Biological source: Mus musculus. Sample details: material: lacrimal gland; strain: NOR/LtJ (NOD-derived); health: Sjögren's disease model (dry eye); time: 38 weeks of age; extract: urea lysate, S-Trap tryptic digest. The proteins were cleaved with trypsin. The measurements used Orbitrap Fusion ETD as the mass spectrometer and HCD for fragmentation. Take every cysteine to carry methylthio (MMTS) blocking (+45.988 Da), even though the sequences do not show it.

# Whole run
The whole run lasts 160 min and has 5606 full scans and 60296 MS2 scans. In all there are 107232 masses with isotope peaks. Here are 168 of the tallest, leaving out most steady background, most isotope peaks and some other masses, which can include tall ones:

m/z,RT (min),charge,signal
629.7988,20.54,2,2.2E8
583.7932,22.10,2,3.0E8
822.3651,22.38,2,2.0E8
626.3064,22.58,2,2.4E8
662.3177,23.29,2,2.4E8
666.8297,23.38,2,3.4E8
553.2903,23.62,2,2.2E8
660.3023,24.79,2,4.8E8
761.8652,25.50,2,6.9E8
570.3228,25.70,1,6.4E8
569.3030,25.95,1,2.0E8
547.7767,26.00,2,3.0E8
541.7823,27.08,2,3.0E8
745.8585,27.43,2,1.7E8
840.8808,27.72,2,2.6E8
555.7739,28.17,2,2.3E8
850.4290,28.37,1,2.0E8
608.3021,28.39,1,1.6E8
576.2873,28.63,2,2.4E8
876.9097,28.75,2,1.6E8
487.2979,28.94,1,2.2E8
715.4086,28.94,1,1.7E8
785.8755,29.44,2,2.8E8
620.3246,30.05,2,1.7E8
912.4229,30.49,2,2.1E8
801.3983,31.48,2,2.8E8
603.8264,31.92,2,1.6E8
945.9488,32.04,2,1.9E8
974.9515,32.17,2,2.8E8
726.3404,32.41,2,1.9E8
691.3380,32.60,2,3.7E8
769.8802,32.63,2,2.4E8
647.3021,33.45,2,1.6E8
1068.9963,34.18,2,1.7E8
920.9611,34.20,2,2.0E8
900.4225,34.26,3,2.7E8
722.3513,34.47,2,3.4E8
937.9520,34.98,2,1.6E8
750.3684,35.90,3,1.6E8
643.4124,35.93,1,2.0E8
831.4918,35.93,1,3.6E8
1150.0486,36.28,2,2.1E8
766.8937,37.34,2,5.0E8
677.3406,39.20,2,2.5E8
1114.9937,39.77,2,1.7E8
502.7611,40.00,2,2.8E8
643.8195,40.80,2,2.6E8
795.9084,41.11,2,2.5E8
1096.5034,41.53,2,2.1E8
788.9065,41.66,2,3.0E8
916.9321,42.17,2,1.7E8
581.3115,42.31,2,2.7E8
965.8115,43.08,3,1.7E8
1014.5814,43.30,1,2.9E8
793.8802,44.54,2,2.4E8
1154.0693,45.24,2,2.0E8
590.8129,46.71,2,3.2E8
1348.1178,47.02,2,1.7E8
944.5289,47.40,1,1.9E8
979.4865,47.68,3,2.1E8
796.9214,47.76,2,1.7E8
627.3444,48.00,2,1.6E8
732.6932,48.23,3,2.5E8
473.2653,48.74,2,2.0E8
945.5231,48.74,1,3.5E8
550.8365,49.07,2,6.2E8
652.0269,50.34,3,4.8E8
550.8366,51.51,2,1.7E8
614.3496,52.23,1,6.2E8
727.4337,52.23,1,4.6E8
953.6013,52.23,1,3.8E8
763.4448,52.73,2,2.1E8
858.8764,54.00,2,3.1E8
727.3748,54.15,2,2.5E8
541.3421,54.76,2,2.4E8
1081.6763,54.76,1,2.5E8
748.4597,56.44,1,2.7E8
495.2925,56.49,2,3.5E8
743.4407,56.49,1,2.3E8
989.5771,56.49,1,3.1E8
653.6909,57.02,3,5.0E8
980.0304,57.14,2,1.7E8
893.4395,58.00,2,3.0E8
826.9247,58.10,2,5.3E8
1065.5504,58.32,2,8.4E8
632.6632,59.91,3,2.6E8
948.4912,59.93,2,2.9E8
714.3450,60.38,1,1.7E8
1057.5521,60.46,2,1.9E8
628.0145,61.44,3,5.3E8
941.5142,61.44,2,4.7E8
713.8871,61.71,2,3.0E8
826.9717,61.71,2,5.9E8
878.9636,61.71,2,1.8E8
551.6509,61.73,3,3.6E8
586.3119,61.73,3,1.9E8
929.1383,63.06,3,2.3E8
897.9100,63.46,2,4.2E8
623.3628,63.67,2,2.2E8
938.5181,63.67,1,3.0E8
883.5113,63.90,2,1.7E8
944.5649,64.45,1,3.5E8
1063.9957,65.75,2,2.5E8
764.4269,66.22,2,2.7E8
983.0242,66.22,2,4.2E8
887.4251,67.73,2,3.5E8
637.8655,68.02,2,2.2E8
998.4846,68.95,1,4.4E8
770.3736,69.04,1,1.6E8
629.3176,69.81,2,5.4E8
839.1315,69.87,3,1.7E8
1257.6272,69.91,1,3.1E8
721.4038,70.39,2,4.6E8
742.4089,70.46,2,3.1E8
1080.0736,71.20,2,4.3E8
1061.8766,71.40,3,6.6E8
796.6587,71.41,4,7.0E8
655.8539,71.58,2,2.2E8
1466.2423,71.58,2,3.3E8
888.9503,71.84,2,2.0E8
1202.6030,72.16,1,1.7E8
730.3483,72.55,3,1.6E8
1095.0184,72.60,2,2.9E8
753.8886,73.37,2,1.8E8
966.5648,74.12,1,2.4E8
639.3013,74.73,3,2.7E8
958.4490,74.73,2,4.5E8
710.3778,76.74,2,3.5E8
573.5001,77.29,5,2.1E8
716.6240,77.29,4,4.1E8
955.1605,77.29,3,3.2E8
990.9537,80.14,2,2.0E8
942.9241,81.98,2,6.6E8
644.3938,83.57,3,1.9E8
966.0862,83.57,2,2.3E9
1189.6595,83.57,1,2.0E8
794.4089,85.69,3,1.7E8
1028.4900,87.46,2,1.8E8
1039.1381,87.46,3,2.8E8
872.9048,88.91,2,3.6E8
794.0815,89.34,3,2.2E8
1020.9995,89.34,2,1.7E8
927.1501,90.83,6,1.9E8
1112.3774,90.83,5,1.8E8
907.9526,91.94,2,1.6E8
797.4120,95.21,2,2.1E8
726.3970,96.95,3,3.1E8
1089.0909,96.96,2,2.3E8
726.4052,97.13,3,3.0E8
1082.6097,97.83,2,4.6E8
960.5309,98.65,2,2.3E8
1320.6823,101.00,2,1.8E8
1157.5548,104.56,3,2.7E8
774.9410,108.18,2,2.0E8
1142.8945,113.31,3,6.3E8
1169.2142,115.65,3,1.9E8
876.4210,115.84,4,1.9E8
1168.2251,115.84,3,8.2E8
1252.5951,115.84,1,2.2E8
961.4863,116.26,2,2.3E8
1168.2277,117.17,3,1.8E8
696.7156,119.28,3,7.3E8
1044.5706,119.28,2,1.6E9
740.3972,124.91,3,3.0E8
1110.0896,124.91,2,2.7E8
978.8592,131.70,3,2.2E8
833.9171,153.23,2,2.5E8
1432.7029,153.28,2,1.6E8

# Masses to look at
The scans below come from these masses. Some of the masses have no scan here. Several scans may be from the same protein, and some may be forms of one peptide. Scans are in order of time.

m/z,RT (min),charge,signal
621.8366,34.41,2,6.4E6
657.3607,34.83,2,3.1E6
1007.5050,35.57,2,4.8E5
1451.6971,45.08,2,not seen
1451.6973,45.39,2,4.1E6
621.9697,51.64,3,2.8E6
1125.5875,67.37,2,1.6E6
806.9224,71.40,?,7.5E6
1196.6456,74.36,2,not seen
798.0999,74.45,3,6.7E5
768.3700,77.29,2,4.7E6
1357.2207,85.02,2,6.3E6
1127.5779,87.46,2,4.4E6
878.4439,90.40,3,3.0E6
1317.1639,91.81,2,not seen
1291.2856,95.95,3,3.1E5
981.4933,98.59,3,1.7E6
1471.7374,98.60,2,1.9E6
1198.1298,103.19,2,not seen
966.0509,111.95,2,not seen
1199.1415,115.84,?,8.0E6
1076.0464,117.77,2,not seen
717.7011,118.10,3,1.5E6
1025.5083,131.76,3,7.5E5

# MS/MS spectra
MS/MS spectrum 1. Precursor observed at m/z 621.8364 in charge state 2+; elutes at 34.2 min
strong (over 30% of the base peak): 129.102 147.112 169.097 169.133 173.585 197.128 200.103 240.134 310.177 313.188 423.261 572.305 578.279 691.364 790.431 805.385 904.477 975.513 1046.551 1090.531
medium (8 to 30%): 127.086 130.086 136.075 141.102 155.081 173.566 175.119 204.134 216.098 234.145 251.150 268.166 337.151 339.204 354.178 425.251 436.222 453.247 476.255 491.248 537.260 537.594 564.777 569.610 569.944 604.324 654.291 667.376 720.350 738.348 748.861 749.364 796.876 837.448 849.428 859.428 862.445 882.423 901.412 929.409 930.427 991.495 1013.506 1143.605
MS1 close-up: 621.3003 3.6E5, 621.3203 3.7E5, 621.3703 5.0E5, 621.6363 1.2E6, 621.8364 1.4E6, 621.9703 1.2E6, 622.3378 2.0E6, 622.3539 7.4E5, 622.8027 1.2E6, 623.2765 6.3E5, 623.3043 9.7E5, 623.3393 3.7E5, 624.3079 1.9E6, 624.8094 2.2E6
Interpreted peaks: {"572.31": "y11++", "1046.55": "y10", "691.36": "y6", "975.51": "y9", "578.28": "y5", "904.48": "y8", "129.10": "y1-H2O", "169.10": "internal PA", "240.13": "internal PAA", "790.43": "y7", "197.13": "b2", "147.11": "y1", "169.13": "a2", "234.15": "y2", "453.25": "b5", "141.10": "internal PA-CO", "1143.61": "y11", "354.18": "internal PAAN", "436.22": "b5-NH3", "491.25": "y4", "268.17": "b3", "130.09": "y1-NH3", "425.25": "a5", "339.20": "b4", "216.10": "internal SQ"}
Rank 1: VPAANVLSQESK
Confidence in the match: 0.99

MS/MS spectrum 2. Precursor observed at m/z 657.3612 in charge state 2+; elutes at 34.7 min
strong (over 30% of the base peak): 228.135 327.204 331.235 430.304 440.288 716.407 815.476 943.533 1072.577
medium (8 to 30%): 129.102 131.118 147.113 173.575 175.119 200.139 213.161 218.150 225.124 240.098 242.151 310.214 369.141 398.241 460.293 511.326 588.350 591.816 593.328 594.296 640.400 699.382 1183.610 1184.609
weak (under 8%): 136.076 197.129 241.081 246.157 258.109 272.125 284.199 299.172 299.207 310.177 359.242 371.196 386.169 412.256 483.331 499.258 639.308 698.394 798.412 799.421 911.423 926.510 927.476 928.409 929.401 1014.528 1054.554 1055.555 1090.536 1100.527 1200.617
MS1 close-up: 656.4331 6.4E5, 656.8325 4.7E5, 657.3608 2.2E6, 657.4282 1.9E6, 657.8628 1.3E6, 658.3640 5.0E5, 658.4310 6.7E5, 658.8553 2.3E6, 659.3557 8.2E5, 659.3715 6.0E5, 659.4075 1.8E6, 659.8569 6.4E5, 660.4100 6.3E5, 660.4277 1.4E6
Interpreted peaks: {"1072.58": "y9", "716.41": "y6", "815.48": "y7", "943.53": "y8", "242.15": "b2", "175.12": "y1", "588.35": "y5", "591.82": "y10-H2O++", "460.29": "y4", "225.12": "b2-NH3", "1184.61": "y10-NH3 iso1", "1183.61": "y10-NH3", "699.38": "y6-NH3", "1055.56": "y9-NH3", "926.51": "y8-NH3", "246.16": "y2", "386.17": "internal QEQ", "371.20": "b3", "359.24": "y3", "698.39": "y6-H2O"}
Rank 1: IQEQVQQTLAR
Confidence in the match: 0.99

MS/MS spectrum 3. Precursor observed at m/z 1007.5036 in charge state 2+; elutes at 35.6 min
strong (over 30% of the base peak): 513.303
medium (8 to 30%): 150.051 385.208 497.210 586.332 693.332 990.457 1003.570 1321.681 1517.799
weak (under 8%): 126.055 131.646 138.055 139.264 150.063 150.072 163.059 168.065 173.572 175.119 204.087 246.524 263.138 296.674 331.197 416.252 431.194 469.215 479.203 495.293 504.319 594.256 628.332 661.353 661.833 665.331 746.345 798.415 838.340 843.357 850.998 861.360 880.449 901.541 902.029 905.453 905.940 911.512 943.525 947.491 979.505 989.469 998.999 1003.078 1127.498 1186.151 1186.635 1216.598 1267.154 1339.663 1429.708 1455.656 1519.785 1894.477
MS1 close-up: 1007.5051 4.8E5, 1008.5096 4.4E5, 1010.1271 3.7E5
Interpreted peaks: {"1321.68": "y14", "1517.80": "y16", "497.21": "b6", "586.33": "y6", "693.33": "b8", "469.22": "a6", "665.33": "a8", "661.35": "y14++", "798.42": "y8", "479.20": "b6-H2O", "1216.60": "b14", "999.00": "prec-NH3++", "979.51": "y10-H2O", "594.26": "b7", "175.12": "y1"}
Rank 1: GSGTGHPVPGVAQAPDSPAGVR
Confidence in the match: 0.90

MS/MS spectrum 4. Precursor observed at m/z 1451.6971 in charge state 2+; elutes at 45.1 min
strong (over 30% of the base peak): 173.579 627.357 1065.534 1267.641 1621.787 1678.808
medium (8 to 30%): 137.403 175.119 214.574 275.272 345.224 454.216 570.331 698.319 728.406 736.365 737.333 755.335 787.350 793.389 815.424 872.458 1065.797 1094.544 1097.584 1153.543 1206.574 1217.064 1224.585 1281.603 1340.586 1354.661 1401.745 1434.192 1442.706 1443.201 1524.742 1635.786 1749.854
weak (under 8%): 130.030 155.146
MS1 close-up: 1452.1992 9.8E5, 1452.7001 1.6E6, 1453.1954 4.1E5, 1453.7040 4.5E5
Interpreted peaks: {"1267.64": "y13", "1065.53": "y23++", "1678.81": "y18", "1621.79": "y17", "627.36": "y6", "1749.85": "y19", "1443.20": "prec-NH3++", "1281.60": "b16", "872.46": "y9", "1206.57": "b15-H2O", "755.34": "b10-H2O", "1224.59": "b15", "175.12": "y1", "570.33": "y5", "1354.66": "y14", "1442.71": "prec-H2O++", "1097.58": "y11", "345.22": "y3", "728.41": "y7", "698.32": "b9-H2O", "1524.74": "y16", "1153.54": "b14"}
Rank 1: GPTGSAGTSGPP(+15.99)GLAGPP(+15.99)GSP(+15.99)GPQGSTGPQGIR
Confidence in the match: 0.35
Alternatives: something else (prob. 0.65)

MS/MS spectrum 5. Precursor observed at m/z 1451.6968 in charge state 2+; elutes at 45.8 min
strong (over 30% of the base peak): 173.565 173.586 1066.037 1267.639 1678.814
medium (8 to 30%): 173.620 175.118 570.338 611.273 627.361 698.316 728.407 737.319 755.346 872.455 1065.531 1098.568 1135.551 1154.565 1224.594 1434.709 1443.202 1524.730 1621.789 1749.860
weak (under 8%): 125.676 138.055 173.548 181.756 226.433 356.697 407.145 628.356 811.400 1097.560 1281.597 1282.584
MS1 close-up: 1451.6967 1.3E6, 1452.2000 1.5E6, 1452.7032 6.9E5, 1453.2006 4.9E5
Interpreted peaks: {"1267.64": "y13", "1066.04": "y23++ iso1", "1678.81": "y18", "1065.53": "y23++", "1621.79": "y17", "1749.86": "y19", "872.46": "y9", "1443.20": "prec-NH3++", "627.36": "y6", "728.41": "y7", "1224.59": "b15", "755.35": "b10-H2O", "1135.55": "b14-H2O", "1524.73": "y16", "175.12": "y1", "570.34": "y5", "611.27": "b8-H2O", "1098.57": "y11 iso1", "698.32": "b9-H2O", "811.40": "y17++", "1281.60": "b16", "1097.56": "y11"}
Rank 1: GPTGSAGTSGPP(+15.99)GLAGPP(+15.99)GSP(+15.99)GPQGSTGPQGIR
Confidence in the match: 0.35
Alternatives: something else (prob. 0.65)

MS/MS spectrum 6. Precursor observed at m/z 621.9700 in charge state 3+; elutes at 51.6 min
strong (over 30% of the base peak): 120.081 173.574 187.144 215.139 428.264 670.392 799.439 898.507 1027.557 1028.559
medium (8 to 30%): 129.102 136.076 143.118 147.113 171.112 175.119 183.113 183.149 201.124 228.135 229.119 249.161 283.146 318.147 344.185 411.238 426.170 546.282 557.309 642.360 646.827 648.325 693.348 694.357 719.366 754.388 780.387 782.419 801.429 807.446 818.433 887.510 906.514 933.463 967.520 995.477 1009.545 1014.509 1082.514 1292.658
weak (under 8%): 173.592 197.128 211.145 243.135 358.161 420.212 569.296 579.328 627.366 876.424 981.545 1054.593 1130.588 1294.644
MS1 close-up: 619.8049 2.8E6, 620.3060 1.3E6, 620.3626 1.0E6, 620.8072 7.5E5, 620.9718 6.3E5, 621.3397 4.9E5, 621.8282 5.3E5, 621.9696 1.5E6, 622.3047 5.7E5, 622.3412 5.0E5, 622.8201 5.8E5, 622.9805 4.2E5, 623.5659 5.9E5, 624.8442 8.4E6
Interpreted peaks: {"120.08": "immonium F", "175.12": "y1", "1292.66": "y11", "1082.51": "y9", "780.39": "y6", "646.83": "y11++", "995.48": "y8", "546.28": "y4", "171.11": "b2", "143.12": "a2", "228.14": "b3", "693.35": "y5", "782.42": "b9"}
Rank 1: LGGGSAEPLSSQSFSFHR
Confidence in the match: 0.99
Probable co-eluting peptide: TLEVEIEPGVR (2+, m/z 621.34): b2 215.14, b3 344.19, y4 428.26, y5 557.31, y6 670.39, y7 799.44, y8 898.51

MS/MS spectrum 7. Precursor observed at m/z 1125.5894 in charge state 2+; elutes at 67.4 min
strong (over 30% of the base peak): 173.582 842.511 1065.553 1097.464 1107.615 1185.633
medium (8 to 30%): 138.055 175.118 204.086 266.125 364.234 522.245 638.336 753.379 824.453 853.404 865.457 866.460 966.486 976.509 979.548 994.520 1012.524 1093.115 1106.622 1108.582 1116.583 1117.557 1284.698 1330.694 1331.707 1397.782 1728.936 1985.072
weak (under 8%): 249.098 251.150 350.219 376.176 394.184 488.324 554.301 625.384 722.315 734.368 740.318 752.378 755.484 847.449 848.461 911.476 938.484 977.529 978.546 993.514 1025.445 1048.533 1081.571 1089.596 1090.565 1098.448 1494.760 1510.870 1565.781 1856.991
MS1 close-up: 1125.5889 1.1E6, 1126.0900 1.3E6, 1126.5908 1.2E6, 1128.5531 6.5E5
Interpreted peaks: {"1185.63": "y11", "842.51": "y8", "1065.55": "b9", "966.49": "b8", "1284.70": "y12", "1397.78": "y13", "853.40": "b7", "266.13": "b2", "175.12": "y1", "1116.58": "prec-H2O++", "522.25": "b4", "1985.07": "y18", "1728.94": "y16", "376.18": "b3-H2O", "1510.87": "y14", "740.32": "b6", "1048.53": "b9-NH3", "249.10": "b2-NH3", "755.48": "y7", "938.48": "a8", "488.32": "y4", "722.32": "b6-H2O", "1856.99": "y17", "394.18": "b3"}
Rank 1: HQQQSMLLVPMDSPGITVIR
Confidence in the match: 0.99

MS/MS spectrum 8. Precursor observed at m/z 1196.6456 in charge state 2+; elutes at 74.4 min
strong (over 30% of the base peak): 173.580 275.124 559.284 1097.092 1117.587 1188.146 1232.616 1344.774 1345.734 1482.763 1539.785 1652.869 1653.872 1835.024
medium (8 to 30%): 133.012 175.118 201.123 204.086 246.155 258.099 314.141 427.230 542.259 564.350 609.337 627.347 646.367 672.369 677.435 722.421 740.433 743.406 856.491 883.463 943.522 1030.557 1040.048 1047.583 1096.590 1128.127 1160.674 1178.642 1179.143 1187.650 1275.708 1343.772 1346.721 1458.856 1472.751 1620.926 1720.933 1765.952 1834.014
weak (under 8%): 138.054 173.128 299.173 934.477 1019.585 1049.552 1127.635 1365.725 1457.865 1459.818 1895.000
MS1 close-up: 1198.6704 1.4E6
Interpreted peaks: {"559.28": "y5", "1539.79": "y15", "1188.15": "prec-NH3++", "1653.87": "y16 iso1", "1232.62": "y12", "1652.87": "y16", "1482.76": "y14", "1097.09": "y21++ iso1", "1117.59": "y11", "1835.02": "b18 iso1", "1187.65": "prec-H2O++", "672.37": "y6", "1834.01": "b18", "743.41": "y7", "1096.59": "y21++", "246.16": "y2", "1765.95": "y17", "627.35": "b6", "740.43": "b7", "175.12": "y1", "1030.56": "y10", "1040.05": "y20++", "609.34": "b6-H2O", "1275.71": "b12", "1160.67": "b11", "1720.93": "b17", "427.23": "internal LGQQ", "542.26": "y5-NH3", "722.42": "b7-H2O", "201.12": "b2", "856.49": "y8", "943.52": "y9", "173.13": "a2", "299.17": "internal LGQ"}
Rank 1: TVLGQQILGHLDSSSLALPSEAR
Confidence in the match: 0.99

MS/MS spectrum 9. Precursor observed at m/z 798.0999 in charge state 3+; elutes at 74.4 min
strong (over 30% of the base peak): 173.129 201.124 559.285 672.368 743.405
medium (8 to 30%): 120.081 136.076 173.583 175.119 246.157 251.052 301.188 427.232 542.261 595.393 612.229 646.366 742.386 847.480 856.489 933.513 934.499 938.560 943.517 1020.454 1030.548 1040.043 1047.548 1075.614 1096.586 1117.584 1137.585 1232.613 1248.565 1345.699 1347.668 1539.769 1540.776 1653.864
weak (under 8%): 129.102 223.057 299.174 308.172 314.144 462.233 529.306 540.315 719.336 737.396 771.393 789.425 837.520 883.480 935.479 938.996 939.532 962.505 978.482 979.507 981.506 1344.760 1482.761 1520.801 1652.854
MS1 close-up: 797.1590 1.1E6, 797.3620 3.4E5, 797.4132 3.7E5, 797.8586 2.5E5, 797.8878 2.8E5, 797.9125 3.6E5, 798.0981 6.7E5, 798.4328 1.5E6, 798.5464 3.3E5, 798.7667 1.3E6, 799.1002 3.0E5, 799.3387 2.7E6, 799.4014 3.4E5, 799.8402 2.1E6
Same neutral mass as scan 8, in a different charge state and at about the same time. Shared peaks include scan 8's y10, y11, y12, y14, y15, y16, y20++ and y21++.
Interpreted peaks: {"559.29": "y5", "173.13": "a2", "743.41": "y7", "201.12": "b2", "672.37": "y6", "1232.61": "y12", "1096.59": "y21++", "1345.70": "y13", "1117.58": "y11", "1040.04": "y20++", "1540.78": "y15 iso1", "856.49": "y8", "246.16": "y2", "943.52": "y9", "1539.77": "y15", "175.12": "y1", "1030.55": "y10", "427.23": "internal LGQQ", "542.26": "y5-NH3", "1653.86": "y16 iso1", "299.17": "internal LGQ", "462.23": "y4", "314.14": "internal GQQ", "1482.76": "y14", "883.48": "y17++", "1652.85": "y16", "939.00": "y18-NH3++", "308.17": "internal LGH"}
Rank 1: TVLGQQILGHLDSSSLALPSEAR
Confidence in the match: 0.99

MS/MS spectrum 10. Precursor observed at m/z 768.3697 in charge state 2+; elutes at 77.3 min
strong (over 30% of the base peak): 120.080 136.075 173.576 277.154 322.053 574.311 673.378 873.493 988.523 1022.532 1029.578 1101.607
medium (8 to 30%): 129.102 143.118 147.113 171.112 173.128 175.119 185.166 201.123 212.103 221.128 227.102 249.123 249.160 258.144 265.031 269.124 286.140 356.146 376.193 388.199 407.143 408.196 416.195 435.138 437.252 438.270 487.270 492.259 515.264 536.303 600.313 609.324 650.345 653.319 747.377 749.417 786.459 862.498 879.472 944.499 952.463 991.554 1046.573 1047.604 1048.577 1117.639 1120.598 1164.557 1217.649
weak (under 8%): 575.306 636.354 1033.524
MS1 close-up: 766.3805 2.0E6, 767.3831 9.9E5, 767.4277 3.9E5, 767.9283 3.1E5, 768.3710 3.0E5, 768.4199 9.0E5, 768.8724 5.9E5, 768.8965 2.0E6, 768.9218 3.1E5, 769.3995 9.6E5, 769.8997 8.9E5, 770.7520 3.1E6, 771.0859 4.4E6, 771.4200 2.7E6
Interpreted peaks: {"988.52": "y8", "322.05": "b3", "1101.61": "y9", "873.49": "y7", "136.08": "immonium Y", "574.31": "y4", "673.38": "y5", "407.14": "a4", "435.14": "b4", "175.12": "y1", "437.25": "y3", "265.03": "b2", "786.46": "y6", "286.14": "internal DGL", "636.35": "y11++"}
Rank 1: CDGLIDSLVHYVR
Confidence in the match: 0.99

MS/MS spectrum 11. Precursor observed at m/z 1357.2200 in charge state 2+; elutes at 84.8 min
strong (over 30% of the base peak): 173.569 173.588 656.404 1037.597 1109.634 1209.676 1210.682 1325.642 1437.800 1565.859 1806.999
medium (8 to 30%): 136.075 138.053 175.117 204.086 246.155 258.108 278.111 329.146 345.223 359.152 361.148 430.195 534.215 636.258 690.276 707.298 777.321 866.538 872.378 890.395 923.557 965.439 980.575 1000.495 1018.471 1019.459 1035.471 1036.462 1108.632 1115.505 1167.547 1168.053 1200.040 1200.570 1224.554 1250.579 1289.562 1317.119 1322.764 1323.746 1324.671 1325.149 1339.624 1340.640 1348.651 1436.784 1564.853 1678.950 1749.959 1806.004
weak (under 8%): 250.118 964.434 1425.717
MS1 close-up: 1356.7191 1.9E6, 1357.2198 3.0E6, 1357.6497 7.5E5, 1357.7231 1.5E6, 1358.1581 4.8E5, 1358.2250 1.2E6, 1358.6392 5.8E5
Interpreted peaks: {"656.40": "y6", "1037.60": "y11", "1807.00": "y19", "1437.80": "y15", "1109.63": "y12 iso1", "1565.86": "y16", "1209.68": "y13", "1108.63": "y12", "175.12": "y1", "1678.95": "y17", "923.56": "y9", "246.16": "y2", "278.11": "b2", "1322.76": "y14", "866.54": "y8", "980.58": "y10", "707.30": "b6", "345.22": "y3", "1749.96": "y18", "359.15": "internal TQE", "329.15": "internal QEA", "636.26": "b5", "136.08": "immonium Y", "258.11": "internal QE", "965.44": "b9 iso1", "1035.47": "b10", "890.40": "b8-NH3", "690.28": "b6-NH3", "361.15": "b3-H2O", "250.12": "a2", "964.43": "b9"}
Rank 1: NYTQEASLGALQN(+0.98)LTAGGGPIPTLVAR
Confidence in the match: 0.85
Alternatives: something else (prob. 0.15)

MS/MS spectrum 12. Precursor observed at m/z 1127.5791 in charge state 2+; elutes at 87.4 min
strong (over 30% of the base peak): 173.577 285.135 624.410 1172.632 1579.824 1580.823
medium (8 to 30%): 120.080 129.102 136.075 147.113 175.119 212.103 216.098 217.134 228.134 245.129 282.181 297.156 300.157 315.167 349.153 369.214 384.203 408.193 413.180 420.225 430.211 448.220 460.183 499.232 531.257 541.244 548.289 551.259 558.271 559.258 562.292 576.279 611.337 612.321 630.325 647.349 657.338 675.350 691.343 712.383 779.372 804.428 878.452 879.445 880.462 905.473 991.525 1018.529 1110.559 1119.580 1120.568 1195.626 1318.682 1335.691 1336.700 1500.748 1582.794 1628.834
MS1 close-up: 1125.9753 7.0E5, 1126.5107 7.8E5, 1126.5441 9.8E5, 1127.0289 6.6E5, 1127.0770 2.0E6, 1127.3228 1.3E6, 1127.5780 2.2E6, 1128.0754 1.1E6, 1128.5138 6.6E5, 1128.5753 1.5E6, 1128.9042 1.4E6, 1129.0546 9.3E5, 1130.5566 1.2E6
Interpreted peaks: {"1580.82": "y13 iso1", "1579.82": "y13", "1172.63": "y10", "675.35": "b7", "228.13": "b2", "905.47": "y7", "559.26": "b6-NH3", "120.08": "immonium F", "558.27": "b6-H2O", "1336.70": "y11 iso1", "576.28": "b6", "1335.69": "y11", "804.43": "y6", "129.10": "y1-H2O", "647.35": "a7", "657.34": "b7-H2O", "147.11": "y1", "562.29": "y4", "691.34": "y5", "315.17": "b3", "408.19": "internal PFY", "297.16": "b3-H2O", "1318.68": "y11-NH3", "369.21": "internal PGIT", "349.15": "internal SFGG", "136.08": "immonium Y", "611.34": "internal PGITLE"}
Rank 1: VQSFGGVPFYPGITLETWQK
Confidence in the match: 0.99

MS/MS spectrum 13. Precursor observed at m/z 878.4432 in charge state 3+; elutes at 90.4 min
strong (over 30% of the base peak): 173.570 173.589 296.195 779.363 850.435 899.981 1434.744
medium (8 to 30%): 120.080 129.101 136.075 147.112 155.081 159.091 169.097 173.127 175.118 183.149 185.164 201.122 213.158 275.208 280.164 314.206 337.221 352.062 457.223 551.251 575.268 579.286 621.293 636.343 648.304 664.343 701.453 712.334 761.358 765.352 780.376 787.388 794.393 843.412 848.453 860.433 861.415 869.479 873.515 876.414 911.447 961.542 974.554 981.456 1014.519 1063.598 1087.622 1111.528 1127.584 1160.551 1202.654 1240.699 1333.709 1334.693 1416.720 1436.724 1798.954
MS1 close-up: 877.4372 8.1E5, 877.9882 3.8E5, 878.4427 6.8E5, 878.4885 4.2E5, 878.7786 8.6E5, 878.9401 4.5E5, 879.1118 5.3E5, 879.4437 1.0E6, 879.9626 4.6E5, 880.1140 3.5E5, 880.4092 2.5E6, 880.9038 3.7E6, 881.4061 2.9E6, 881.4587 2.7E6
Interpreted peaks: {"899.98": "y17++", "296.20": "b3-H2O", "1434.74": "y13", "1202.65": "y11", "201.12": "b2", "129.10": "y1-H2O", "1087.62": "y10", "314.21": "b3", "974.55": "y9", "173.13": "a2", "1798.95": "y17", "1416.72": "y13-H2O", "1333.71": "y12", "1160.55": "y22++", "701.45": "y6", "147.11": "y1", "352.06": "internal CDS", "275.21": "y2"}
Rank 1: LSLVCDSAPGPITMDLTGDLEALKK
Confidence in the match: 0.99

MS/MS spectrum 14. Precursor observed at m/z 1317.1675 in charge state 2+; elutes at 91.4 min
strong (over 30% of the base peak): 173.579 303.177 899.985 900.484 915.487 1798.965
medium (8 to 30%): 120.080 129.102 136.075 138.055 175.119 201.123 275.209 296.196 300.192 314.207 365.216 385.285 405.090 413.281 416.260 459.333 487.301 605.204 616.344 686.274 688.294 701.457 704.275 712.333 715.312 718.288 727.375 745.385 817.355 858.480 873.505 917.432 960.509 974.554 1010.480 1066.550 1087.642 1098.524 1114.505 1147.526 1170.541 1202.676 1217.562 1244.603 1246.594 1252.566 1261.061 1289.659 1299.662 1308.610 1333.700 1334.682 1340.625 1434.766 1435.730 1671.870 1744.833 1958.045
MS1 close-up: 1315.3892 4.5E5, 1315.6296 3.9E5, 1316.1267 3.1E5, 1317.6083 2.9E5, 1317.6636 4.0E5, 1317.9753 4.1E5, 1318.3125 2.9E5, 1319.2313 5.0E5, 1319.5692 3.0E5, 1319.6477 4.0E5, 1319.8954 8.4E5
The same neutral mass as scan 13, in a different charge state. Shared peaks include scan 13's y6, y9, y10, y11, y12, y13, y17 and y17++.
Interpreted peaks: {"1798.97": "y17", "900.48": "y17++ iso1", "899.99": "y17++", "296.20": "b3-H2O", "1087.64": "y10", "1434.77": "y13", "201.12": "b2", "873.51": "y8", "974.55": "y9", "314.21": "b3", "413.28": "b4", "1202.68": "y11", "1333.70": "y12", "129.10": "y1-H2O", "701.46": "y6", "817.36": "b8-H2O", "275.21": "y2", "459.33": "y4", "365.22": "internal PGPI", "300.19": "internal SLV"}
Rank 1: LSLVCDSAPGPITMDLTGDLEALKK
Confidence in the match: 0.99

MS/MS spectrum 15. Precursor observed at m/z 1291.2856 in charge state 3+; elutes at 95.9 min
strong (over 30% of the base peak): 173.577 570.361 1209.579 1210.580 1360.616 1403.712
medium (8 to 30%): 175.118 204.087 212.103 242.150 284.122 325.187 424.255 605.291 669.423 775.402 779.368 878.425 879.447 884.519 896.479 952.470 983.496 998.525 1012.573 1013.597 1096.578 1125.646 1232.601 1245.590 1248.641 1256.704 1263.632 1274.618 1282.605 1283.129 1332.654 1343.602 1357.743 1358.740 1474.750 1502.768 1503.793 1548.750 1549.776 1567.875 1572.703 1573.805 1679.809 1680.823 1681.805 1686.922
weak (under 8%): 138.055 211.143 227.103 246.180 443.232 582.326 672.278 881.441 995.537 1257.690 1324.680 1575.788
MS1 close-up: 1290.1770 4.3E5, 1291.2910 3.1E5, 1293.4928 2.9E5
Interpreted peaks: {"570.36": "y5", "1360.62": "b11", "1567.88": "y14", "1012.57": "y9", "1096.58": "b9", "325.19": "internal PVQ", "884.52": "y8", "1125.65": "y10", "669.42": "y6", "983.50": "b8", "1343.60": "b11-NH3", "424.26": "internal VPNI", "1572.70": "b13", "1245.59": "b10", "212.10": "b2-H2O", "1256.70": "y11", "1357.74": "y12", "284.12": "internal PDA", "443.23": "internal PLTM", "995.54": "y9-NH3", "582.33": "b5", "246.18": "y2"}
Rank 1: QTRPVQSWLCDPDAMEQGDTPLTMLQSQVPNIVK
Confidence in the match: 0.90

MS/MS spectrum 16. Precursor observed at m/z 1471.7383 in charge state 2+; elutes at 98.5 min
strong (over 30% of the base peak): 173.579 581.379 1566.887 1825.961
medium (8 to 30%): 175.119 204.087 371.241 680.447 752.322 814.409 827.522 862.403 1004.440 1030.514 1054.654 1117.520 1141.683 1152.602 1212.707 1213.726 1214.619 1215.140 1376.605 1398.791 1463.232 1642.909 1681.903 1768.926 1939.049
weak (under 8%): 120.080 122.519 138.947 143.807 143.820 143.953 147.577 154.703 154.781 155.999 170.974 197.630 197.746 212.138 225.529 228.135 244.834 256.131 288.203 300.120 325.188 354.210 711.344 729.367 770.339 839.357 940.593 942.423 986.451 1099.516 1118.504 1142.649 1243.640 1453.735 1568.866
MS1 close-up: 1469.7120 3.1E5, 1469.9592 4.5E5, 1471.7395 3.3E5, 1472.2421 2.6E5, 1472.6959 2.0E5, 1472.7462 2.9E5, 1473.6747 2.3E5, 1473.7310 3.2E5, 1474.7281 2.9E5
Interpreted peaks: {"581.38": "y5", "1566.89": "y14", "1825.96": "y17", "1212.71": "y11", "680.45": "y6", "1141.68": "y10", "1376.61": "b15", "827.52": "y7", "371.24": "y3", "1398.79": "y12", "1117.52": "b12", "1463.23": "prec-NH3++", "175.12": "y1", "752.32": "b9-H2O", "1768.93": "y16", "1214.62": "y23++", "1681.90": "y15", "1054.65": "y9", "1004.44": "b11", "1939.05": "y18", "770.34": "b9", "940.59": "y8", "300.12": "internal PSD", "839.36": "b10-H2O", "1099.52": "b12-H2O", "228.14": "a3", "354.21": "y3-NH3", "256.13": "b3", "120.08": "immonium F"}
Rank 1: APSDSGPGTSFLGSDPAWASNLFVPLPVR
Confidence in the match: 0.99

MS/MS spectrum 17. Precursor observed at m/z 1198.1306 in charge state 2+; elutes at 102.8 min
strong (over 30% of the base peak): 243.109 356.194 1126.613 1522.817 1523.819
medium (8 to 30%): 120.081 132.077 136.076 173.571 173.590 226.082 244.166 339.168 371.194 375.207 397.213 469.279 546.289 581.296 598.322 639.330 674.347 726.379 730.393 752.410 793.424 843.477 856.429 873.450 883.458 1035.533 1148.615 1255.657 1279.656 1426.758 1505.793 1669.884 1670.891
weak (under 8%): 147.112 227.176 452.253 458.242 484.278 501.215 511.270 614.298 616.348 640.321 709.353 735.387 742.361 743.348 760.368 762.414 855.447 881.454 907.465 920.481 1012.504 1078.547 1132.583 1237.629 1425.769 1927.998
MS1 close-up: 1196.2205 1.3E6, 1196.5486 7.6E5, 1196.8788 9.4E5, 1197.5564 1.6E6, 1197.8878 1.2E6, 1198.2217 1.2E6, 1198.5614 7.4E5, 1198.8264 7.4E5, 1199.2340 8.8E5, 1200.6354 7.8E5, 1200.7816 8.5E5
Interpreted peaks: {"1523.82": "y13 iso1", "1522.82": "y13", "356.19": "b3", "243.11": "b2", "1126.61": "y9", "469.28": "b4", "244.17": "y2", "873.45": "b7", "1255.66": "y10", "598.32": "b5", "1670.89": "y14 iso1", "730.39": "y6", "726.38": "b6", "1669.88": "y14", "856.43": "b7-NH3", "226.08": "b2-NH3", "752.41": "internal PWLNQI", "339.17": "b3-NH3", "639.33": "internal PWLNQ", "120.08": "immonium F", "375.21": "y3", "371.19": "internal LEQ", "843.48": "y7", "1505.79": "y13-NH3", "581.30": "b5-NH3", "484.28": "internal QLLE", "452.25": "b4-NH3", "511.27": "internal PWLN", "709.35": "b6-NH3", "1425.77": "y12", "616.35": "y5", "855.45": "b7-H2O", "227.18": "internal LL", "147.11": "y1"}
Rank 1: NQLLEQFPGIEPWLNQIMPK
Confidence in the match: 0.99

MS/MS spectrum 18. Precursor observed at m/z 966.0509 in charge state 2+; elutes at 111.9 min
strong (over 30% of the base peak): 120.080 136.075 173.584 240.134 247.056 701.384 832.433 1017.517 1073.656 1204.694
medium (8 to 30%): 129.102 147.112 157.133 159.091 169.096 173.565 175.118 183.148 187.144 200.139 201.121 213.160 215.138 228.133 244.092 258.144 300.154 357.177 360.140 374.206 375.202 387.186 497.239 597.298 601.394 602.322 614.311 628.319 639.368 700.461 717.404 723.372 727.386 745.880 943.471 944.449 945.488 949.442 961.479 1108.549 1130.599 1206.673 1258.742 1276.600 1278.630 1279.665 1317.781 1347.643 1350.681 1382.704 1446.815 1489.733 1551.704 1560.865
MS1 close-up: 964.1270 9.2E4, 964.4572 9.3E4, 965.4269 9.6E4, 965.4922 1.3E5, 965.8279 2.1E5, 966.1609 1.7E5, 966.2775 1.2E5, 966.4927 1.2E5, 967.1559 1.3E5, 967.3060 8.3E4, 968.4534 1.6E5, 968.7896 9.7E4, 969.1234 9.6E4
Interpreted peaks: {"1073.66": "y9", "1204.69": "y10", "240.13": "b3-H2O", "136.08": "immonium Y", "701.38": "internal PYLVLD", "357.18": "internal IDQ", "1560.87": "y13", "129.10": "y1-H2O", "1317.78": "y11", "258.14": "b3", "147.11": "y1", "727.39": "b7", "374.21": "internal PYL", "169.10": "b2-H2O", "601.39": "y5", "614.31": "b6", "300.15": "internal AID", "387.19": "internal SAID", "700.46": "y6"}
Rank 1: VSAIDQLMPYLVLDILK
Confidence in the match: 0.99

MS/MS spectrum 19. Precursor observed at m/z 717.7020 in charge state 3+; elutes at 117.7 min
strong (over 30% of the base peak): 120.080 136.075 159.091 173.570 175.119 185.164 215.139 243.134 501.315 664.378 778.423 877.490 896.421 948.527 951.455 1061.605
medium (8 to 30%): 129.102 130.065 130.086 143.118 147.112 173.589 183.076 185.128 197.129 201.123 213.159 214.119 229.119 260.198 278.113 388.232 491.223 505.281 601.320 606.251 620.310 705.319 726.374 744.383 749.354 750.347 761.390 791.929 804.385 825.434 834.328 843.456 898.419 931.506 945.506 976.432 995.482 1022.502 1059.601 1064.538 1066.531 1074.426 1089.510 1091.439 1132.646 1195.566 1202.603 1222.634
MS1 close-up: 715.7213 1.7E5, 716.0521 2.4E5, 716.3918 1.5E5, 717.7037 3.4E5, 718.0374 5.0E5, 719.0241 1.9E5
Interpreted peaks: {"120.08": "immonium F", "896.42": "y7", "215.14": "a2", "243.13": "b2", "749.35": "y6", "825.43": "b8-H2O", "995.48": "y8", "147.11": "y1", "726.37": "b7-H2O", "1066.53": "y9", "620.31": "y5", "1195.57": "y10", "843.46": "b8", "260.20": "y2", "505.28": "y4", "744.38": "b7", "129.10": "y1-H2O", "130.09": "y1-NH3"}
Rank 1: ELSSVDLVIEAVFEDMNLK
Confidence in the match: 0.99
Probable co-eluting peptide: EANFEENWAIAVNYLAAAR (3+, m/z 718.02): y1 175.12, y4 388.23, y5 501.32, y6 664.38, y7 778.42, b7 834.33, y8 877.49, y9 948.53, b9 1091.44, y11 1132.65

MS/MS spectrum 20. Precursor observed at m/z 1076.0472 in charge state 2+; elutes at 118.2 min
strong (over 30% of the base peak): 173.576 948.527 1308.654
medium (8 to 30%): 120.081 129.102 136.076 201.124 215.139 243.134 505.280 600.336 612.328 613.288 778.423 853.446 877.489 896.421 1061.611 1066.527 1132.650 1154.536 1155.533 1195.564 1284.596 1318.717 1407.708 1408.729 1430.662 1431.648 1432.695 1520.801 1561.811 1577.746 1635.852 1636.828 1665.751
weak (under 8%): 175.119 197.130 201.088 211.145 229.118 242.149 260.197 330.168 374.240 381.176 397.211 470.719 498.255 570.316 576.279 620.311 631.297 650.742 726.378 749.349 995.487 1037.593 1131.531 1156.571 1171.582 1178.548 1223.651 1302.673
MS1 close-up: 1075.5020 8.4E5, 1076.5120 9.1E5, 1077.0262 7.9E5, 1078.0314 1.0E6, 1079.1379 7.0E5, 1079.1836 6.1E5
Same neutral mass as scan 19, in a different charge state and at about the same time. The peaks in common include scan 19's y2, y4, y5, y6, y7, y8, y9 and y10.
Interpreted peaks: {"1308.65": "y11", "243.13": "b2", "896.42": "y7", "1195.56": "y10", "1407.71": "y12", "1066.53": "y9", "120.08": "immonium F", "215.14": "a2", "613.29": "b6-H2O", "505.28": "y4", "1520.80": "y13", "129.10": "y1-H2O", "1635.85": "y14", "374.24": "y3", "995.49": "y8", "620.31": "y5", "749.35": "y6", "631.30": "b6", "498.26": "b5-H2O", "330.17": "b3", "726.38": "b7-H2O", "1178.55": "y10-NH3", "260.20": "y2"}
Rank 1: ELSSVDLVIEAVFEDMNLK
Confidence in the match: 0.99
Probable co-eluting peptide: EANFEENWAIAVNYLAAAR (2+, m/z 1076.53): y1 175.12, b2 201.09, y7 778.42, y8 877.49, y9 948.53, y10 1061.61, y11 1132.65, y14 1561.81

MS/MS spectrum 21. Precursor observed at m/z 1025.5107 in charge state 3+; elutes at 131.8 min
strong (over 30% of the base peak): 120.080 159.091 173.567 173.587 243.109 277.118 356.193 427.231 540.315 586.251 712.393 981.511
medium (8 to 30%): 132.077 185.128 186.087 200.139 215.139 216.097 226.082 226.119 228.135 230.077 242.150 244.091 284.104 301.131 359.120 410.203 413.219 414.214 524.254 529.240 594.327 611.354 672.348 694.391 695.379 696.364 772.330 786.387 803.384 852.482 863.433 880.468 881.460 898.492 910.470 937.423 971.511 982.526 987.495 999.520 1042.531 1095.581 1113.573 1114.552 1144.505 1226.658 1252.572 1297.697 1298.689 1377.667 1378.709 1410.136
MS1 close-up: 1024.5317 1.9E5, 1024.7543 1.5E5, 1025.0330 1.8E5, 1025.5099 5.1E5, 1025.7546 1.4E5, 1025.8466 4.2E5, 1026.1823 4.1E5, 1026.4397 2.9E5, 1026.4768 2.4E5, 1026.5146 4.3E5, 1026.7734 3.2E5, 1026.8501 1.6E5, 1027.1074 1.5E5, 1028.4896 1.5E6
Interpreted peaks: {"243.11": "b2", "356.19": "b3", "427.23": "b4", "159.09": "immonium W", "120.08": "immonium F", "540.32": "b5", "277.12": "y2-H2O", "712.39": "b7", "981.51": "b9-H2O", "359.12": "internal DNE", "186.09": "internal QG", "226.08": "b2-NH3", "611.35": "b6", "301.13": "internal WN", "230.08": "internal DN", "880.47": "b8-H2O", "414.21": "internal IWN", "594.33": "b6-NH3", "987.50": "y27+++", "228.14": "internal NI", "1297.70": "b12", "881.46": "b8-NH3", "242.15": "internal QL", "694.39": "b7-H2O", "215.14": "internal TI", "695.38": "b7-NH3", "937.42": "y7", "1095.58": "b10-NH3", "999.52": "b9", "185.13": "internal LA", "410.20": "b4-NH3", "529.24": "internal DIWN", "200.14": "internal NI-CO", "898.49": "b8"}
Rank 1: NQLALATWTIQGVANALSGDIWNIDNEF
Confidence in the match: 0.90

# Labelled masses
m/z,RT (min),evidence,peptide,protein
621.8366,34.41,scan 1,VPAANVLSQESK,Ivd
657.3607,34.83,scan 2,IQEQVQQTLAR,Pkp2
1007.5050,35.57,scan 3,GSGTGHPVPGVAQAPDSPAGVR,Sntb1
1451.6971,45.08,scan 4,GPTGSAGTSGPP(+15.99)GLAGPP(+15.99)GSP(+15.99)GPQGSTGPQGIR (only a guess),"Col5a2, if the peptide is right"
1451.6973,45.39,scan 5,GPTGSAGTSGPP(+15.99)GLAGPP(+15.99)GSP(+15.99)GPQGSTGPQGIR (only a guess),"Col5a2, if the peptide is right"
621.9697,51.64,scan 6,LGGGSAEPLSSQSFSFHR,Sntb1
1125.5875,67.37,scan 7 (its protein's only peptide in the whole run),HQQQSMLLVPMDSPGITVIR,Acad10 (rests on one peptide)
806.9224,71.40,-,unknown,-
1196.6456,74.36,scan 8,TVLGQQILGHLDSSSLALPSEAR,Pkp2
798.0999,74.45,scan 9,TVLGQQILGHLDSSSLALPSEAR,Pkp2
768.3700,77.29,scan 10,CDGLIDSLVHYVR,Pkp2
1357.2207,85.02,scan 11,NYTQEASLGALQN(+0.98)LTAGGGPIPTLVAR,Pkp2
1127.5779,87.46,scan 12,VQSFGGVPFYPGITLETWQK,Mpeg1
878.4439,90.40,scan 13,LSLVCDSAPGPITMDLTGDLEALKK,Arhgdib
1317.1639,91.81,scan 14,LSLVCDSAPGPITMDLTGDLEALKK,Arhgdib
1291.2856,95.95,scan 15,QTRPVQSWLCDPDAMEQGDTPLTMLQSQVPNIVK,Cand1
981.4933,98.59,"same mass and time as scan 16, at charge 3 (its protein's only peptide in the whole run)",APSDSGPGTSFLGSDPAWASNLFVPLPVR,Phyhd1 (rests on one peptide)
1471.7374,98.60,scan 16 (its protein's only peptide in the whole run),APSDSGPGTSFLGSDPAWASNLFVPLPVR,Phyhd1 (rests on one peptide)
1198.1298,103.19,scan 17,NQLLEQFPGIEPWLNQIMPK,Mcts1
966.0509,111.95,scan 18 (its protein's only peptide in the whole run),VSAIDQLMPYLVLDILK,Slc5a8 (rests on one peptide)
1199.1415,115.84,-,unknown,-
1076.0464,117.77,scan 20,ELSSVDLVIEAVFEDMNLK,Ehhadh
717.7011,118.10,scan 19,ELSSVDLVIEAVFEDMNLK,Ehhadh
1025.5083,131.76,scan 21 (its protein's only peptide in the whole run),NQLALATWTIQGVANALSGDIWNIDNEF,Tfrc (rests on one peptide)

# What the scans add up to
- Scans 2, 8, 9, 10 and 11: 4 peptides of Plakophilin-2 (Pkp2, Q9CQ73). These scans cover residues 15-37, 56-66, 493-505 and 610-636 of its 795 residues.
- Scans 3 and 6: 2 peptides of Beta-1-syntrophin (Sntb1, Q99L88). These scans cover residues 70-91 and 221-238 of its 537 residues.